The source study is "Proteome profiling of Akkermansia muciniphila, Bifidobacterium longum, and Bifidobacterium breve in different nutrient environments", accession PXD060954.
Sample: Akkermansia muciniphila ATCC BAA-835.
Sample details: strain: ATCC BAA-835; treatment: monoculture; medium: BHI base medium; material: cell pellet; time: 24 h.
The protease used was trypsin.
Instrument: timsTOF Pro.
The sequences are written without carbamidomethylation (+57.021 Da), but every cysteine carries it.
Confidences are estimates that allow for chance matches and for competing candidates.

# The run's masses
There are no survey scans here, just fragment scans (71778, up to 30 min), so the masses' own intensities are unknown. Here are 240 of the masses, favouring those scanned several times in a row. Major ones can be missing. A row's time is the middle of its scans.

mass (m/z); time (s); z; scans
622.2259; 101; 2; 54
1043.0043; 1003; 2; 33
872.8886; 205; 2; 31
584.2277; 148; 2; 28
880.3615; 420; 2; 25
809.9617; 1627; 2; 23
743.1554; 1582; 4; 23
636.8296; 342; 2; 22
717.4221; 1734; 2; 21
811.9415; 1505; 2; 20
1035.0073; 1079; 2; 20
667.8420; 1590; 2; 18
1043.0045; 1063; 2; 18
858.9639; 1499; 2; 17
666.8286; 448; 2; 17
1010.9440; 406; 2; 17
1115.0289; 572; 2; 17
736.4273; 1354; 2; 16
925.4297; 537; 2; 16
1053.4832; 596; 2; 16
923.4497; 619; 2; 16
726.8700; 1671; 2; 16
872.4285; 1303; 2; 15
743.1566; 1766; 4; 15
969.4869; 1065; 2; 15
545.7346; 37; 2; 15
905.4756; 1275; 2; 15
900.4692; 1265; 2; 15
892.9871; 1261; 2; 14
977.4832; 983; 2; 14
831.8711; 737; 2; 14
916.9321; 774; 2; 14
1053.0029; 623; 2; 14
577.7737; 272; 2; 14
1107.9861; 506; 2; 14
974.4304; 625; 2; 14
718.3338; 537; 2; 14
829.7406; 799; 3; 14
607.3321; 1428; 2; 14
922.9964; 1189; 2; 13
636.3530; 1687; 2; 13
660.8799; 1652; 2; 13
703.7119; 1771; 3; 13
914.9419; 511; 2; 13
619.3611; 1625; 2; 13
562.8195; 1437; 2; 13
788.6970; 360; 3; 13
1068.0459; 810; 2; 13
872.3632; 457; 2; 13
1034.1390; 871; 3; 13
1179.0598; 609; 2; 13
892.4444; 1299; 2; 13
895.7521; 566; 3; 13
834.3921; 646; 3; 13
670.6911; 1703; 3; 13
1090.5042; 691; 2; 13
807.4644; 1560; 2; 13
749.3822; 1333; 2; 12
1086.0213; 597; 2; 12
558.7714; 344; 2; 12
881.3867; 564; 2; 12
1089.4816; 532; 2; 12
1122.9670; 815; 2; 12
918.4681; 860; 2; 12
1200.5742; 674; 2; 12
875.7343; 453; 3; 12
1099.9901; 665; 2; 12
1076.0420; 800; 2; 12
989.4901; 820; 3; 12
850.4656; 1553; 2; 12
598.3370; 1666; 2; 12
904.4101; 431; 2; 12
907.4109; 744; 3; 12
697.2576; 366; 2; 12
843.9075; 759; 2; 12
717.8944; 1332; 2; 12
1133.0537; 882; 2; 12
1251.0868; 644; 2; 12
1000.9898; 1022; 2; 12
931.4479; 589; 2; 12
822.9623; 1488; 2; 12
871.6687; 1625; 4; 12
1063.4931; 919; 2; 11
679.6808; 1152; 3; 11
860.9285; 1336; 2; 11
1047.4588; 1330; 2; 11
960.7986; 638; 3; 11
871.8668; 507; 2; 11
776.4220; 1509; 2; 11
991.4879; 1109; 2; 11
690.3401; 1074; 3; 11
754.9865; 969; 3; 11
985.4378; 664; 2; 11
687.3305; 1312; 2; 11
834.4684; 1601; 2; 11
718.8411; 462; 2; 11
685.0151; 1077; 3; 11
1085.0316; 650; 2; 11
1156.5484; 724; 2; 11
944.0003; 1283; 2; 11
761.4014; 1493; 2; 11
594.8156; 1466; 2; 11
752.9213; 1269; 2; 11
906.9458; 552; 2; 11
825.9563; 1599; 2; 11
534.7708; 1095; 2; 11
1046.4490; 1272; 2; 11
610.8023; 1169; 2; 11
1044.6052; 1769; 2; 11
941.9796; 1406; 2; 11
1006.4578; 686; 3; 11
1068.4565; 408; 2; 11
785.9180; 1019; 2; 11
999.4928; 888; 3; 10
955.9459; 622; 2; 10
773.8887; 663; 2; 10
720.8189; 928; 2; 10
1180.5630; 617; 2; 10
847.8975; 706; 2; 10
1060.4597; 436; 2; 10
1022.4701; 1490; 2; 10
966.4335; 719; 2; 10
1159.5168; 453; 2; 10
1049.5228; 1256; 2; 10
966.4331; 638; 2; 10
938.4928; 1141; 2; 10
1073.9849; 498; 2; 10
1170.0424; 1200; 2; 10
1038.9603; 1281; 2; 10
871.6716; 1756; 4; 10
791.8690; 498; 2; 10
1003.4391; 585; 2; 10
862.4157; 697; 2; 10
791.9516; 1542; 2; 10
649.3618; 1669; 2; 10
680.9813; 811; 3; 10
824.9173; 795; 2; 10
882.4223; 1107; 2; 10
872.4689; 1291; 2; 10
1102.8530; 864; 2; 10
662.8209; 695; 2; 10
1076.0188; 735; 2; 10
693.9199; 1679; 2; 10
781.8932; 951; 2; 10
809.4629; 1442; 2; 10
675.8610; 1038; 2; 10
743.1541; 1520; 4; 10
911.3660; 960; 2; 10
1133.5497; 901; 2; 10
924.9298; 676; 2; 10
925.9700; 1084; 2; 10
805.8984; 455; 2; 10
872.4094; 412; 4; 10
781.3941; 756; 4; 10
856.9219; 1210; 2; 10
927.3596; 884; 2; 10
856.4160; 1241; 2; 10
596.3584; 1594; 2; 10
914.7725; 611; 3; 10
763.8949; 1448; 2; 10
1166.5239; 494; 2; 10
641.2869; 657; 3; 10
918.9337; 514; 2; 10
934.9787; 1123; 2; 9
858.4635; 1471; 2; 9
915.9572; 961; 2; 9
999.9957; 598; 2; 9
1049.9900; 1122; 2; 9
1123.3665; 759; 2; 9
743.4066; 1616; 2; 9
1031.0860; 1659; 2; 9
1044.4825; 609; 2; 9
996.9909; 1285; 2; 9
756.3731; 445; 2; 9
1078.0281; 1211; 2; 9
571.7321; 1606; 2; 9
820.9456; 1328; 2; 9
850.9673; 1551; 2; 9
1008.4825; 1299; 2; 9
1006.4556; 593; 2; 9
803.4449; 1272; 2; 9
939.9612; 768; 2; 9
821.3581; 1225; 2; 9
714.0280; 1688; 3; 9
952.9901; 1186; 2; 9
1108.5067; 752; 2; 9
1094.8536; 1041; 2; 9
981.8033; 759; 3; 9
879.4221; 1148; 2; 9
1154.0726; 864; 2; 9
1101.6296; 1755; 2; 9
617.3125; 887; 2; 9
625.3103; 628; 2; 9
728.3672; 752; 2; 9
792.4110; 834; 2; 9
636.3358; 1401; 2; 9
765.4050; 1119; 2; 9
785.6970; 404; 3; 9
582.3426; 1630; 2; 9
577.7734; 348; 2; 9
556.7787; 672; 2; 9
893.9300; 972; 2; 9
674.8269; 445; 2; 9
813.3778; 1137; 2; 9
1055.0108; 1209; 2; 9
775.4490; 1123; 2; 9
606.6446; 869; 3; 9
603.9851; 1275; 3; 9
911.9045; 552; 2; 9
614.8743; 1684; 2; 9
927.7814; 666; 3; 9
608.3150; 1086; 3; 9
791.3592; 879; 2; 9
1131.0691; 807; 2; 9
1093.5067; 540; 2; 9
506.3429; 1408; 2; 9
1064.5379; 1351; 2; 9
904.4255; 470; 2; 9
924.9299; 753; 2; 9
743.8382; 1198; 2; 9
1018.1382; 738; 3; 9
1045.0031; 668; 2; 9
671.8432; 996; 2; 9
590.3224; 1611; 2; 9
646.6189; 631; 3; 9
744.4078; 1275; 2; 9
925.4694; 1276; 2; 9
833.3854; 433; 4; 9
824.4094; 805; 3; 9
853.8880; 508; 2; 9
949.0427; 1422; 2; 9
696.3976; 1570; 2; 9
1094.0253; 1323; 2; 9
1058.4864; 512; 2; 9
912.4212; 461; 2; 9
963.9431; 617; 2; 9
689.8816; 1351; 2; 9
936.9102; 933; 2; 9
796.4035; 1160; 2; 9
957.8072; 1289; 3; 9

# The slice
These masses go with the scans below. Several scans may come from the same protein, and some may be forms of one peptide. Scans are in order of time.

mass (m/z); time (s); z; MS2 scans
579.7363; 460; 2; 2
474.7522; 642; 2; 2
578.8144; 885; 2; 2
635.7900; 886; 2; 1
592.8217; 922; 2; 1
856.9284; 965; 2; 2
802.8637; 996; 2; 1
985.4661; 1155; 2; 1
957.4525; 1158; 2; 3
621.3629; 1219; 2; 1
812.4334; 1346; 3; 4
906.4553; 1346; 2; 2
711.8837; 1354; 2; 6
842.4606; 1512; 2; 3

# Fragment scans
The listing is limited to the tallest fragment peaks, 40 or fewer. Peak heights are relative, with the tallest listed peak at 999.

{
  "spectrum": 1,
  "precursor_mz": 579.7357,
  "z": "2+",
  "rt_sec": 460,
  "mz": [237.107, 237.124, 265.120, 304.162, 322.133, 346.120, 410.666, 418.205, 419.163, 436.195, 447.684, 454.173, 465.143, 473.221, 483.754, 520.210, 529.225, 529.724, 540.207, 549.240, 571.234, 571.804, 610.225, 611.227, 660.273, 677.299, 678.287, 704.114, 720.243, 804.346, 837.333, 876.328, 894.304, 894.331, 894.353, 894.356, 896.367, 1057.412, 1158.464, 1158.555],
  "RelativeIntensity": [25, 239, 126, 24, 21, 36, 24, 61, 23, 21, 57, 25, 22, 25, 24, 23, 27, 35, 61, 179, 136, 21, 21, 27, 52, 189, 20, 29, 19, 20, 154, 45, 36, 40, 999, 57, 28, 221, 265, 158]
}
Possible peptides:
1. TYGCQMNER, 0.99
Protein: tRNA-2-methylthio-N(6)-dimethylallyladenosine synthase (miaB, B2UQE7)
Annotation:
m/z 237.124: a2
m/z 265.120: b2
m/z 304.162: y2
m/z 346.120: internal GCQ
m/z 418.205: y3
m/z 419.163: y6(2+)
m/z 447.684: y7(2+)
m/z 520.210: y8-18(2+)
m/z 549.240: y4
m/z 571.234: p-17(2+)
m/z 610.225: b5
m/z 660.273: y5-17
m/z 677.299: y5
m/z 837.333: y6
m/z 876.328: y7-18
m/z 894.356: y7
m/z 1057.412: y8
m/z 1158.464: p

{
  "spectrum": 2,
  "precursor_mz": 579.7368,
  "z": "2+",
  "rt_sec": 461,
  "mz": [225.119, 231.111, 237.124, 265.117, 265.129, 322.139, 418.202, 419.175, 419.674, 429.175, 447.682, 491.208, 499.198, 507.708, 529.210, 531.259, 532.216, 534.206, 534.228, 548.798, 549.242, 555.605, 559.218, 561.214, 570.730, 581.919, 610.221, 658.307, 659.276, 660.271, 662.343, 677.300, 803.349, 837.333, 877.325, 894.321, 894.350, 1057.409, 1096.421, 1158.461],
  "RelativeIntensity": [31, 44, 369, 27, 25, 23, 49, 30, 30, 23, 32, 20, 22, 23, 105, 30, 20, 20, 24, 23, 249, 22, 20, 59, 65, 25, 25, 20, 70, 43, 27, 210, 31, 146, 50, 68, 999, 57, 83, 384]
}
The same precursor as scan 1 and at about the same time. The peaks in common include scan 1's b5, y3, y4, y5, y6, y7, y7(2+) and y8.
Possible peptides:
1. TYGCQMNER, 0.99
Protein: tRNA-2-methylthio-N(6)-dimethylallyladenosine synthase (miaB, B2UQE7)
Annotation:
m/z 237.124: a2
m/z 265.117: b2
m/z 322.139: b3
m/z 418.202: y3
m/z 447.682: y7(2+)
m/z 529.210: y8(2+)
m/z 532.216: y4-17
m/z 549.242: y4
m/z 570.730: p-18(2+)
m/z 610.221: b5
m/z 660.271: y5-17
m/z 677.300: y5
m/z 837.333: y6
m/z 877.325: y7-17
m/z 894.350: y7
m/z 1057.409: y8
m/z 1158.461: p

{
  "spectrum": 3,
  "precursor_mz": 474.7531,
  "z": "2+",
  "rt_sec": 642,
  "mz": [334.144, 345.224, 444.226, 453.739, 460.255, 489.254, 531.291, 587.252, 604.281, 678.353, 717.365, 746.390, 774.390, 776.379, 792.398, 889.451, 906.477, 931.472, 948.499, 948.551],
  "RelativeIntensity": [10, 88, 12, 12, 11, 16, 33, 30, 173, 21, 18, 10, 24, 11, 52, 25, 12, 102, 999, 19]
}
Possible peptides: unidentified

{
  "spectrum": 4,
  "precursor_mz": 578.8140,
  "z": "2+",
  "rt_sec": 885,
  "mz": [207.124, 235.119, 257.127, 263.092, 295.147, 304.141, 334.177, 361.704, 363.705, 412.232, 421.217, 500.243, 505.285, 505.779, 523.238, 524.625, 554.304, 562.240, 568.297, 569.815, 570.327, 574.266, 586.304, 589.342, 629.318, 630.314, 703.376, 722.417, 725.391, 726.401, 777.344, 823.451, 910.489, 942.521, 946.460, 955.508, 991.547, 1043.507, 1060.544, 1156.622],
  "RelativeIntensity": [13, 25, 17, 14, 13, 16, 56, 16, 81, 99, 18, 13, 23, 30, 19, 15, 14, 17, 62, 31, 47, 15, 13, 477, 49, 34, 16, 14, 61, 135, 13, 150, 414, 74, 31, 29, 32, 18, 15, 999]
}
Possible peptides:
1. FVSPHPIGFR, 0.99
Protein: tRNA-2-methylthio-N(6)-dimethylallyladenosine synthase (miaB, B2UQE7)
Annotation:
m/z 207.124: internal PH-28
m/z 235.119: internal PH
m/z 334.177: b3
m/z 363.705: y6(2+)
m/z 412.232: y7(2+)
m/z 421.217: internal VSPH
m/z 505.285: y9(2+)
m/z 568.297: b5
m/z 569.815: p-18(2+)
m/z 589.342: y5
m/z 726.401: y6
m/z 823.451: y7
m/z 910.489: y8
m/z 991.547: y9-18
m/z 1156.622: p

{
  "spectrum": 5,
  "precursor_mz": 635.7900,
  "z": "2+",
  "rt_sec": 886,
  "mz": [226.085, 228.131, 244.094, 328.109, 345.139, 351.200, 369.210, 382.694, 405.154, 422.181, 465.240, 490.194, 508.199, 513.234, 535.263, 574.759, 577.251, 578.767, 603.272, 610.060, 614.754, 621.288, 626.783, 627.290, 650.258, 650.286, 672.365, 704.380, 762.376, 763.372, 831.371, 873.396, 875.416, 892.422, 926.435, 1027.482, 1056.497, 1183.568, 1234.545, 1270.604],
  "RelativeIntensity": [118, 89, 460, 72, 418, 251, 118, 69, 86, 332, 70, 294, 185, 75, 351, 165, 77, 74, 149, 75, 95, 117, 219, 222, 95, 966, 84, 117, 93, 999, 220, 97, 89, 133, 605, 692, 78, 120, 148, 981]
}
Possible peptides:
1. NETYLDLCSR, 0.99
Protein: tRNA-2-methylthio-N(6)-dimethylallyladenosine synthase (miaB, B2UQE7)
Annotation:
m/z 226.085: b2-18
m/z 244.094: b2
m/z 328.109: b3-17
m/z 345.139: b3
m/z 405.154: y3-17
m/z 422.181: y3
m/z 490.194: b4-18
m/z 508.199: b4
m/z 535.263: y4
m/z 578.767: y9(2+)
m/z 603.272: b5-18
m/z 621.288: b5
m/z 626.783: p-18(2+)
m/z 627.290: p-18(2+)+i
m/z 650.286: y5
m/z 763.372: y6
m/z 926.435: y7
m/z 1027.482: y8

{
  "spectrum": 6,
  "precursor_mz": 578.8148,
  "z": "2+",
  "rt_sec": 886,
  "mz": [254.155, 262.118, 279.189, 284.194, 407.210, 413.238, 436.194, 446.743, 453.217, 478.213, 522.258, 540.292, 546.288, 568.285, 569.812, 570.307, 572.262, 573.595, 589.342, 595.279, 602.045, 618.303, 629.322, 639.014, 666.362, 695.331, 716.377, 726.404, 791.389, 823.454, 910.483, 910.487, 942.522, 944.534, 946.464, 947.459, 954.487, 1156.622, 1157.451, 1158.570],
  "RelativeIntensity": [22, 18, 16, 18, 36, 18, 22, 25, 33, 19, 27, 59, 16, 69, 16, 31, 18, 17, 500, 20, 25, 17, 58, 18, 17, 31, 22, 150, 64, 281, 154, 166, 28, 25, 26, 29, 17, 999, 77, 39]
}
Same precursor as scan 4 and at about the same time. The peaks in common include that scan's b5, y5, y6, y7 and y8.
Possible peptides:
1. FVSPHPIGFR, 0.90
Protein: tRNA-2-methylthio-N(6)-dimethylallyladenosine synthase (miaB, B2UQE7)
Annotation:
m/z 446.743: y8-18(2+)
m/z 540.292: a5
m/z 568.285: b5
m/z 569.812: p-18(2+)
m/z 570.307: p-17(2+)
m/z 589.342: y5
m/z 726.404: y6
m/z 823.454: y7
m/z 910.487: y8
m/z 1156.622: p

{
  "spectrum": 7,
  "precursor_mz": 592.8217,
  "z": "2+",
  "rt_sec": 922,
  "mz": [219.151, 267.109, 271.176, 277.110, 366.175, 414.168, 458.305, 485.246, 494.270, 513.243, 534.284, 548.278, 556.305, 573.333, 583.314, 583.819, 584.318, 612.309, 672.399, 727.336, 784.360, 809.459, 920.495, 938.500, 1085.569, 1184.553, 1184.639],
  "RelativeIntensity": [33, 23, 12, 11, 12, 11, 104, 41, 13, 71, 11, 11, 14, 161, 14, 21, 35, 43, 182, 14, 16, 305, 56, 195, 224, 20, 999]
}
Possible peptides:
1. VFEHVDGILR, 0.99
Protein: tRNA-2-methylthio-N(6)-dimethylallyladenosine synthase (miaB, B2UQE7)
Annotation:
m/z 267.109: internal EH
m/z 271.176: y2-17
m/z 366.175: internal EHV
m/z 458.305: y4
m/z 485.246: a4
m/z 513.243: b4
m/z 534.284: y9-18(2+)
m/z 556.305: y5-17
m/z 573.333: y5
m/z 583.819: p-18(2+)
m/z 584.318: a5
m/z 612.309: b5
m/z 672.399: y6
m/z 727.336: b6
m/z 784.360: b7
m/z 809.459: y7
m/z 920.495: y8-18
m/z 938.500: y8
m/z 1085.569: y9
m/z 1184.639: p

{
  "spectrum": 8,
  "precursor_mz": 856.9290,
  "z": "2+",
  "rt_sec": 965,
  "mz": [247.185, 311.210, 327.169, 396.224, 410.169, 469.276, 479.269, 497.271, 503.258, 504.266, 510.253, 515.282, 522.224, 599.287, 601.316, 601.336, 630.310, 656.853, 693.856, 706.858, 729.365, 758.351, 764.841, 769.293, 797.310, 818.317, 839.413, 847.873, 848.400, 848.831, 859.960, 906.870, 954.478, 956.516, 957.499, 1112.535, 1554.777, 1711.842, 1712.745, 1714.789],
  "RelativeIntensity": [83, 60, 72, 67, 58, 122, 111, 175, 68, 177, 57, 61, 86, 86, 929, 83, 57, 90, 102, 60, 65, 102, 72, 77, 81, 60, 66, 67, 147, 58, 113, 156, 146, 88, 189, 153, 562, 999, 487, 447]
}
Possible peptides:
1. GTPAAVMENQIPEEVK, 0.90
Protein: tRNA-2-methylthio-N(6)-dimethylallyladenosine synthase (miaB, B2UQE7)
Annotation:
m/z 327.169: b4
m/z 469.276: a6
m/z 479.269: b6-18
m/z 497.271: b6
m/z 504.266: y4
m/z 599.287: internal PAAVME
m/z 601.316: y5
m/z 693.856: y12(2+)
m/z 729.365: y13(2+)
m/z 848.400: p-17(2+)
m/z 956.516: y8
m/z 1112.535: b11
m/z 1554.777: y14

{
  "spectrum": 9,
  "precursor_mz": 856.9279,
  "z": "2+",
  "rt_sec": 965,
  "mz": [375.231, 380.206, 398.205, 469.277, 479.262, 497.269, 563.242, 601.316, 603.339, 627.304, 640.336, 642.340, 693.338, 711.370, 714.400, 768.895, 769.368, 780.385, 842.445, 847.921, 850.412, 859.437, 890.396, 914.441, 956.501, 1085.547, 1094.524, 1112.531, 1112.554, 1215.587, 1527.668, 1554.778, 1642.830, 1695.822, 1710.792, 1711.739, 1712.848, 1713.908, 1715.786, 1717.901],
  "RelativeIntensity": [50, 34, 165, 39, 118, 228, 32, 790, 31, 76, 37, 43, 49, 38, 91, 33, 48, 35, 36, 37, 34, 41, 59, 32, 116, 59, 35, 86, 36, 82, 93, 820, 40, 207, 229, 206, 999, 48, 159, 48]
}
The same precursor as scan 8 and at about the same time. Shared peaks include scan 8's b6, b11, y5, y8 and y14.
Possible peptides:
1. GTPAAVMENQIPEEVK, 0.99
Protein: tRNA-2-methylthio-N(6)-dimethylallyladenosine synthase (miaB, B2UQE7)
Annotation:
m/z 398.205: b5
m/z 469.277: a6
m/z 479.262: b6-18
m/z 497.269: b6
m/z 601.316: y5
m/z 714.400: y6
m/z 768.895: y14-18(2+)
m/z 769.368: y14-17(2+)
m/z 842.445: y7
m/z 847.921: p-18(2+)
m/z 956.501: y8
m/z 1085.547: y9
m/z 1094.524: b11-18
m/z 1112.531: b11
m/z 1554.778: y14
m/z 1712.848: p

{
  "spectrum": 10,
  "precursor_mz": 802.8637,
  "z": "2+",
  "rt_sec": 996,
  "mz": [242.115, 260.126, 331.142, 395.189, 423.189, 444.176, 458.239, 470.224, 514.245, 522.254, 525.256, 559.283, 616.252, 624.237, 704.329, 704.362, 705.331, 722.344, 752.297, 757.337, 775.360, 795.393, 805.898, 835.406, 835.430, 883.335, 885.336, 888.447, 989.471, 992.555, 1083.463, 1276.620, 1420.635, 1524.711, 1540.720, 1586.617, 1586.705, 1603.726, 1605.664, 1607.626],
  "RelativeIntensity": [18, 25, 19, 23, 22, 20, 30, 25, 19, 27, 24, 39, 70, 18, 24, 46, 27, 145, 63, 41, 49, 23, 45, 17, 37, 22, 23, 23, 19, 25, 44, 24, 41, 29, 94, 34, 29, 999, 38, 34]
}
Possible peptides:
1. STAYVSIMQGCEMK, 0.90
Protein: tRNA-2-methylthio-N(6)-dimethylallyladenosine synthase (miaB, B2UQE7)
Annotation:
m/z 242.115: b3-18
m/z 260.126: b3
m/z 395.189: a4
m/z 423.189: b4
m/z 522.254: b5
m/z 624.237: y5
m/z 704.362: b7-18
m/z 752.297: y6
m/z 835.406: b8-18
m/z 883.335: y7
m/z 1083.463: y9

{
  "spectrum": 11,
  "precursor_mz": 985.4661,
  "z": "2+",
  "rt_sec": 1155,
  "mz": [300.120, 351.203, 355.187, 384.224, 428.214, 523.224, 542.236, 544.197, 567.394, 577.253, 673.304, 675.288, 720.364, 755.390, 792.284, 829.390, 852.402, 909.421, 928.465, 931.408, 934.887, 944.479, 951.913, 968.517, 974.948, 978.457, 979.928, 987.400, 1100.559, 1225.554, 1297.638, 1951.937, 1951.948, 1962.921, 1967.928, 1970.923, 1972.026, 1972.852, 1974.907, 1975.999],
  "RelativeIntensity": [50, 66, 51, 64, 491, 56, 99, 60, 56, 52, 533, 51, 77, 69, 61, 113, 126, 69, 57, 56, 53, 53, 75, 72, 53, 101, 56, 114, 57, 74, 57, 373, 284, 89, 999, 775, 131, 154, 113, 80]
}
Possible peptides:
1. IEESTGFTLYGVPCPSRG, 0.60
Protein: tRNA-2-methylthio-N(6)-dimethylallyladenosine synthase (miaB, B2UQE7), if the peptide is right
Annotation:
m/z 542.236: b5-18
m/z 673.304: y6
m/z 829.390: y8
m/z 1297.638: b12

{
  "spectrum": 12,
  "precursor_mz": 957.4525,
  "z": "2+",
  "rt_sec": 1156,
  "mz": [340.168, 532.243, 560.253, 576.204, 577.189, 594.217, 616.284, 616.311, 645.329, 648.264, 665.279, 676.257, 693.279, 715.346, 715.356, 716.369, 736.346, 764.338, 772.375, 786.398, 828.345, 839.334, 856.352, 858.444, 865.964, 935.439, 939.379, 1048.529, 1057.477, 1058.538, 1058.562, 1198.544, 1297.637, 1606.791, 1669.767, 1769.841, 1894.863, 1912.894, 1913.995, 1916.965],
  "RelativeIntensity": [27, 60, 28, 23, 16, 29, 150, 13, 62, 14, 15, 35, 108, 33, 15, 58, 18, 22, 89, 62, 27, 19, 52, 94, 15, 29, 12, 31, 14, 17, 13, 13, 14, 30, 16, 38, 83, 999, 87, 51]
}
Possible peptides:
1. IEESTGFTLYGVPCPSR isolated at M+1, 0.90
Protein: tRNA-2-methylthio-N(6)-dimethylallyladenosine synthase (miaB, B2UQE7)
Annotation:
m/z 560.253: b5
m/z 616.284: y5
m/z 715.356: y6
m/z 736.346: a7
m/z 764.338: b7
m/z 772.375: y7
m/z 935.439: y8
m/z 1048.529: y9
m/z 1198.544: b11
m/z 1297.637: b12
m/z 1912.894: p

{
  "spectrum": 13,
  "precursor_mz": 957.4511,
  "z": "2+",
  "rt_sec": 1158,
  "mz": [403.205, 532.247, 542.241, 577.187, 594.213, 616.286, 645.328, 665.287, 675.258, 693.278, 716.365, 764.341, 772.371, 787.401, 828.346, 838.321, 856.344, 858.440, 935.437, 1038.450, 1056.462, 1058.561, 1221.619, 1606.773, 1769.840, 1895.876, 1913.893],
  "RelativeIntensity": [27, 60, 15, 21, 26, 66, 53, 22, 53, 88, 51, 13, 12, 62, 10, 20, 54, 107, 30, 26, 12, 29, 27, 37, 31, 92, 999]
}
Possible peptides:
1. IEESTGFTLYGVPCPSR isolated at M+1, 0.85
Protein: tRNA-2-methylthio-N(6)-dimethylallyladenosine synthase (miaB, B2UQE7)
Annotation:
m/z 542.241: b5-18
m/z 616.286: y5
m/z 764.341: b7
m/z 772.371: y7
m/z 935.437: y8

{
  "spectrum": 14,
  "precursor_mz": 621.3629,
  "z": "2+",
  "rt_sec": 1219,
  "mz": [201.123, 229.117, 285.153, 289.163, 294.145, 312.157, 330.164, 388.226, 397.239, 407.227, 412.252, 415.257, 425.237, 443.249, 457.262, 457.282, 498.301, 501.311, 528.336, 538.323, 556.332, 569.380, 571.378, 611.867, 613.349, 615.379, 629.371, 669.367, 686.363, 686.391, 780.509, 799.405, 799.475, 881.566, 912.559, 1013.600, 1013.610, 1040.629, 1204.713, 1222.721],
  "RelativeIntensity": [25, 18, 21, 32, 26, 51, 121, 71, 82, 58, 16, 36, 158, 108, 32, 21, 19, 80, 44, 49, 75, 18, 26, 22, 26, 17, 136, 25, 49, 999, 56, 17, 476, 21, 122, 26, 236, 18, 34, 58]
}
Possible peptides:
1. EVTLLGQIVNR, 0.99
Protein: tRNA-2-methylthio-N(6)-dimethylallyladenosine synthase (miaB, B2UQE7)
Annotation:
m/z 201.123: a2
m/z 229.117: b2
m/z 289.163: y2
m/z 312.157: b3-18
m/z 330.164: b3
m/z 388.226: y3
m/z 412.252: internal LLGQ
m/z 425.237: b4-18
m/z 443.249: b4
m/z 498.301: y9-18(2+)
m/z 501.311: y4
m/z 528.336: a5
m/z 538.323: b5-18
m/z 556.332: b5
m/z 613.349: b6
m/z 629.371: y5
m/z 669.367: y6-17
m/z 686.391: y6
m/z 799.475: y7
m/z 912.559: y8
m/z 1013.610: y9

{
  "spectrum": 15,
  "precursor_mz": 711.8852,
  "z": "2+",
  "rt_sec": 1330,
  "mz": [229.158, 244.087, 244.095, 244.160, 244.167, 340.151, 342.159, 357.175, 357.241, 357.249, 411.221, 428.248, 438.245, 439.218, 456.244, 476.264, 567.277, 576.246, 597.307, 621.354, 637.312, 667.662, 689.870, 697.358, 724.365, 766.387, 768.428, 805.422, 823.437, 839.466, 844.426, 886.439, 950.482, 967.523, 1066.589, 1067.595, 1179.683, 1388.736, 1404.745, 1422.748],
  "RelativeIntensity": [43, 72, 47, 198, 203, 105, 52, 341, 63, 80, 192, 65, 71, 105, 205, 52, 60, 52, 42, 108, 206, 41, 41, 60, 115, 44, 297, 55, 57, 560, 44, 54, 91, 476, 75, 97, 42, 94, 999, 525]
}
Possible peptides:
1. QDLVQAFTYLPK, 0.99
Protein: tRNA-2-methylthio-N(6)-dimethylallyladenosine synthase (miaB, B2UQE7)
Annotation:
m/z 244.095: b2
m/z 244.167: y2
m/z 340.151: b3-17
m/z 357.175: b3
m/z 357.249: y3
m/z 428.248: a4
m/z 439.218: b4-17
m/z 456.244: b4
m/z 567.277: b5-17
m/z 621.354: y5
m/z 768.428: y6
m/z 839.466: y7
m/z 886.439: b8-17
m/z 967.523: y8
m/z 1066.589: y9
m/z 1067.595: y9+i
m/z 1179.683: y10

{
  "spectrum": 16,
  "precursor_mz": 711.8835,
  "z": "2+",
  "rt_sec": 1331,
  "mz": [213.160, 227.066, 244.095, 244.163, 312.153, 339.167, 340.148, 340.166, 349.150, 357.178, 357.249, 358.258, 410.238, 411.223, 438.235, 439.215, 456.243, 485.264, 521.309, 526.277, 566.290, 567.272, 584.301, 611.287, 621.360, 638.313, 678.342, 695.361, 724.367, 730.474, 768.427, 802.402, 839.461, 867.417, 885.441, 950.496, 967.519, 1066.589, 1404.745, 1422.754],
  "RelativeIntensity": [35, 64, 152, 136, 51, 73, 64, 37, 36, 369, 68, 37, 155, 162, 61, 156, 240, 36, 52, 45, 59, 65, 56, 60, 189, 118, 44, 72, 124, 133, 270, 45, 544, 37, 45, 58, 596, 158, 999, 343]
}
The same precursor as scan 15 and at about the same time. Recurring here: scan 15's b4, y2, y3, y5, y6, y7, y8 and y9.
Possible peptides:
1. QDLVQAFTYLPK, 0.99
Protein: tRNA-2-methylthio-N(6)-dimethylallyladenosine synthase (miaB, B2UQE7)
Annotation:
m/z 213.160: internal LV
m/z 227.066: b2-17
m/z 244.095: b2
m/z 244.163: y2
m/z 339.167: b3-18
m/z 340.148: b3-17
m/z 357.178: b3
m/z 357.249: y3
m/z 438.235: b4-18
m/z 439.215: b4-17
m/z 456.243: b4
m/z 566.290: b5-18
m/z 567.272: b5-17
m/z 584.301: b5
m/z 621.360: y5
m/z 638.313: b6-17
m/z 768.427: y6
m/z 802.402: b7
m/z 839.461: y7
m/z 885.441: b8-18
m/z 950.496: y8-17
m/z 967.519: y8
m/z 1066.589: y9
m/z 1422.754: p

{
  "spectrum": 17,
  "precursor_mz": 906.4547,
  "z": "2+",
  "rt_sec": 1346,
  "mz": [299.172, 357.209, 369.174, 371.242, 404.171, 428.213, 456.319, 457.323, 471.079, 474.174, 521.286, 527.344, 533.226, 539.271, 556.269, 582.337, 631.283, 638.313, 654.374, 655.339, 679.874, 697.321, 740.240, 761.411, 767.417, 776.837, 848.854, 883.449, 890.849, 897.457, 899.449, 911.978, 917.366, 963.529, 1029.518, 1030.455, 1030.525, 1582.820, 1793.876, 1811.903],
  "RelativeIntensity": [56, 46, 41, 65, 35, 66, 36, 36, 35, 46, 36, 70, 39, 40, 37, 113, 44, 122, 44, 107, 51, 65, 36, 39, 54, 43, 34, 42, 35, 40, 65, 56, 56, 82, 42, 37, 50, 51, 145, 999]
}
Possible peptides:
1. QAVEQVQFDNAFIFR, 0.99
Protein: tRNA-2-methylthio-N(6)-dimethylallyladenosine synthase (miaB, B2UQE7)
Annotation:
m/z 299.172: b3
m/z 428.213: b4
m/z 556.269: b5
m/z 582.337: y4
m/z 638.313: b6-17
m/z 655.339: b6
m/z 767.417: y6
m/z 897.457: p-18(2+)
m/z 1029.518: y8
m/z 1030.525: y8+i
m/z 1811.903: p

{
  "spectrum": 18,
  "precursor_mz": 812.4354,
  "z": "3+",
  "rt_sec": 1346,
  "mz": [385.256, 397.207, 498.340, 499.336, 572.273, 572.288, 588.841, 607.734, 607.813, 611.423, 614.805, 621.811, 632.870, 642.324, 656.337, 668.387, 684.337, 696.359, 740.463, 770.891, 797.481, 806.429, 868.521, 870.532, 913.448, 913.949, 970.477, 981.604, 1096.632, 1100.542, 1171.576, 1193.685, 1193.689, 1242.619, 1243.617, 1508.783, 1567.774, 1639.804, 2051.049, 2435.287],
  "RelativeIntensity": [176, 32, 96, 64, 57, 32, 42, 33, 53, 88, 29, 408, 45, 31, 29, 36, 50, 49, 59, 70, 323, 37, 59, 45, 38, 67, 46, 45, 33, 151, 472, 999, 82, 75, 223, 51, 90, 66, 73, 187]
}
Possible peptides:
1. TSQNKPVMVDAAPDLAGEILPIR, 0.60
2. TSQNKPVMVDAAPDLAGELLPIR, 0.35
The sequence fits with Ile and with Leu.
Protein: tRNA-2-methylthio-N(6)-dimethylallyladenosine synthase (miaB, B2UQE7)
Annotation (top candidate):
m/z 385.256: y3
m/z 397.207: internal APDL
m/z 498.340: y4
m/z 588.841: y11-17(2+)
m/z 611.423: y5
m/z 621.811: b12(2+)
m/z 632.870: y12(2+)
m/z 656.337: b6
m/z 668.387: y13(2+)
m/z 740.463: y6
m/z 797.481: y7
m/z 806.429: p-18(3+)
m/z 868.521: y8
m/z 981.604: y9
m/z 1096.632: y10
m/z 1100.542: b10
m/z 1171.576: b11
m/z 1193.689: y11
m/z 1242.619: b12
m/z 1567.774: b15
m/z 2051.049: b20
m/z 2435.287: p

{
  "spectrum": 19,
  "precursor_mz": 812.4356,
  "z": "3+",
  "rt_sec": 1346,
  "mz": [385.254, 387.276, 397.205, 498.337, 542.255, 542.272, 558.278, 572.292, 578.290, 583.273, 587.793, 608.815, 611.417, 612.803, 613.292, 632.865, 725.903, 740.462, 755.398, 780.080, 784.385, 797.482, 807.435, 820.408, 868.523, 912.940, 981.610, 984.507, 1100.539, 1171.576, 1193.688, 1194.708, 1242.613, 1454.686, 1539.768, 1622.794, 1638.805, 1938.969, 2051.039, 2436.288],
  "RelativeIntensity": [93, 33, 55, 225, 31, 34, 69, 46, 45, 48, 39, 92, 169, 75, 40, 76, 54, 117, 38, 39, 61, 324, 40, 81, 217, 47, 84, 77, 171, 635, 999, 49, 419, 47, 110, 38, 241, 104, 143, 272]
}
Possible peptides:
1. TSQNKPVMVDAAPDLAGEILPIR, 0.60
2. TSQNKPVMVDAAPDLAGELLPIR, 0.35
The sequence fits with Ile and with Leu.
Protein: tRNA-2-methylthio-N(6)-dimethylallyladenosine synthase (miaB, B2UQE7)
Annotation (top candidate):
m/z 385.254: y3
m/z 397.205: internal APDL
m/z 498.337: y4
m/z 542.255: b5-17
m/z 583.273: internal PDLAGE
m/z 611.417: y5
m/z 612.803: b12-18(2+)
m/z 613.292: b12-17(2+)
m/z 632.865: y12(2+)
m/z 725.903: y14(2+)
m/z 740.462: y6
m/z 755.398: b7
m/z 784.385: b15(2+)
m/z 797.482: y7
m/z 868.523: y8
m/z 912.940: b18(2+)
m/z 981.610: y9
m/z 1100.539: b10
m/z 1171.576: b11
m/z 1193.688: y11
m/z 1242.613: b12
m/z 1454.686: b14
m/z 1638.805: b16
m/z 2051.039: b20

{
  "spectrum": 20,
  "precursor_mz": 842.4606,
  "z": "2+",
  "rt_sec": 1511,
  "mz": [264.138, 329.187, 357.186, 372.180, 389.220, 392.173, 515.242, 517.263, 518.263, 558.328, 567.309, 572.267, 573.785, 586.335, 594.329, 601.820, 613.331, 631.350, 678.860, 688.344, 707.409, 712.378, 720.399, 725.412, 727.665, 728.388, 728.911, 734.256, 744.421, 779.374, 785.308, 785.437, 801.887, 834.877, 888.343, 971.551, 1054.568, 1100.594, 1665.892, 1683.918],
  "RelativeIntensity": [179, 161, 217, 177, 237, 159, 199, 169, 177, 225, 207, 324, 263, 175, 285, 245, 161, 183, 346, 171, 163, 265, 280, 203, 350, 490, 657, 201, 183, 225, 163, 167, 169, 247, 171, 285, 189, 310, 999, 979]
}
Possible peptides:
1. DLVGTVQEVLLEGPSK, 0.90
Protein: tRNA-2-methylthio-N(6)-dimethylallyladenosine synthase (miaB, B2UQE7)
Annotation:
m/z 517.263: y5
m/z 567.309: b6-18
m/z 613.331: y6-17
m/z 678.860: y13(2+)
m/z 725.412: y7-18
m/z 971.551: y9
m/z 1054.568: b10
m/z 1683.918: p

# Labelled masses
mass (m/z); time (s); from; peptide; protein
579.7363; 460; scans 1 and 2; TYGCQMNER; miaB
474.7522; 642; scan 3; unknown; -
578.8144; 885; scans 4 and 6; FVSPHPIGFR; miaB
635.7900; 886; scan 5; NETYLDLCSR; miaB
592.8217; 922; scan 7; VFEHVDGILR; miaB
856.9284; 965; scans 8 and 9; GTPAAVMENQIPEEVK; miaB
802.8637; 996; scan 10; STAYVSIMQGCEMK; miaB
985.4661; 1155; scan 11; IEESTGFTLYGVPCPSRG (uncertain); miaB, if the peptide is right
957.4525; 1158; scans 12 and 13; IEESTGFTLYGVPCPSR isolated at M+1; miaB
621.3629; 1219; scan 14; EVTLLGQIVNR; miaB
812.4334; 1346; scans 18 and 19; TSQNKPVMVDAAPDLAGEILPIR (I or L uncertain); miaB
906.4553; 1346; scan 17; QAVEQVQFDNAFIFR; miaB
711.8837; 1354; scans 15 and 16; QDLVQAFTYLPK; miaB
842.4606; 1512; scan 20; DLVGTVQEVLLEGPSK; miaB

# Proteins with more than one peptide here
- Scans 1, 2, 4, 5, 6, 7, 8, 9, 10, 12, 13, 14, 15, 16, 17, 18, 19 and 20: 12 peptides of tRNA-2-methylthio-N(6)-dimethylallyladenosine synthase (miaB, B2UQE7). These scans cover residues 8-16, 109-118, 160-173, 208-218, 250-271, 297-306, 337-351, 357-372, 393-408 and 418-457 of its 458 residues. Scan 11 may belong here too.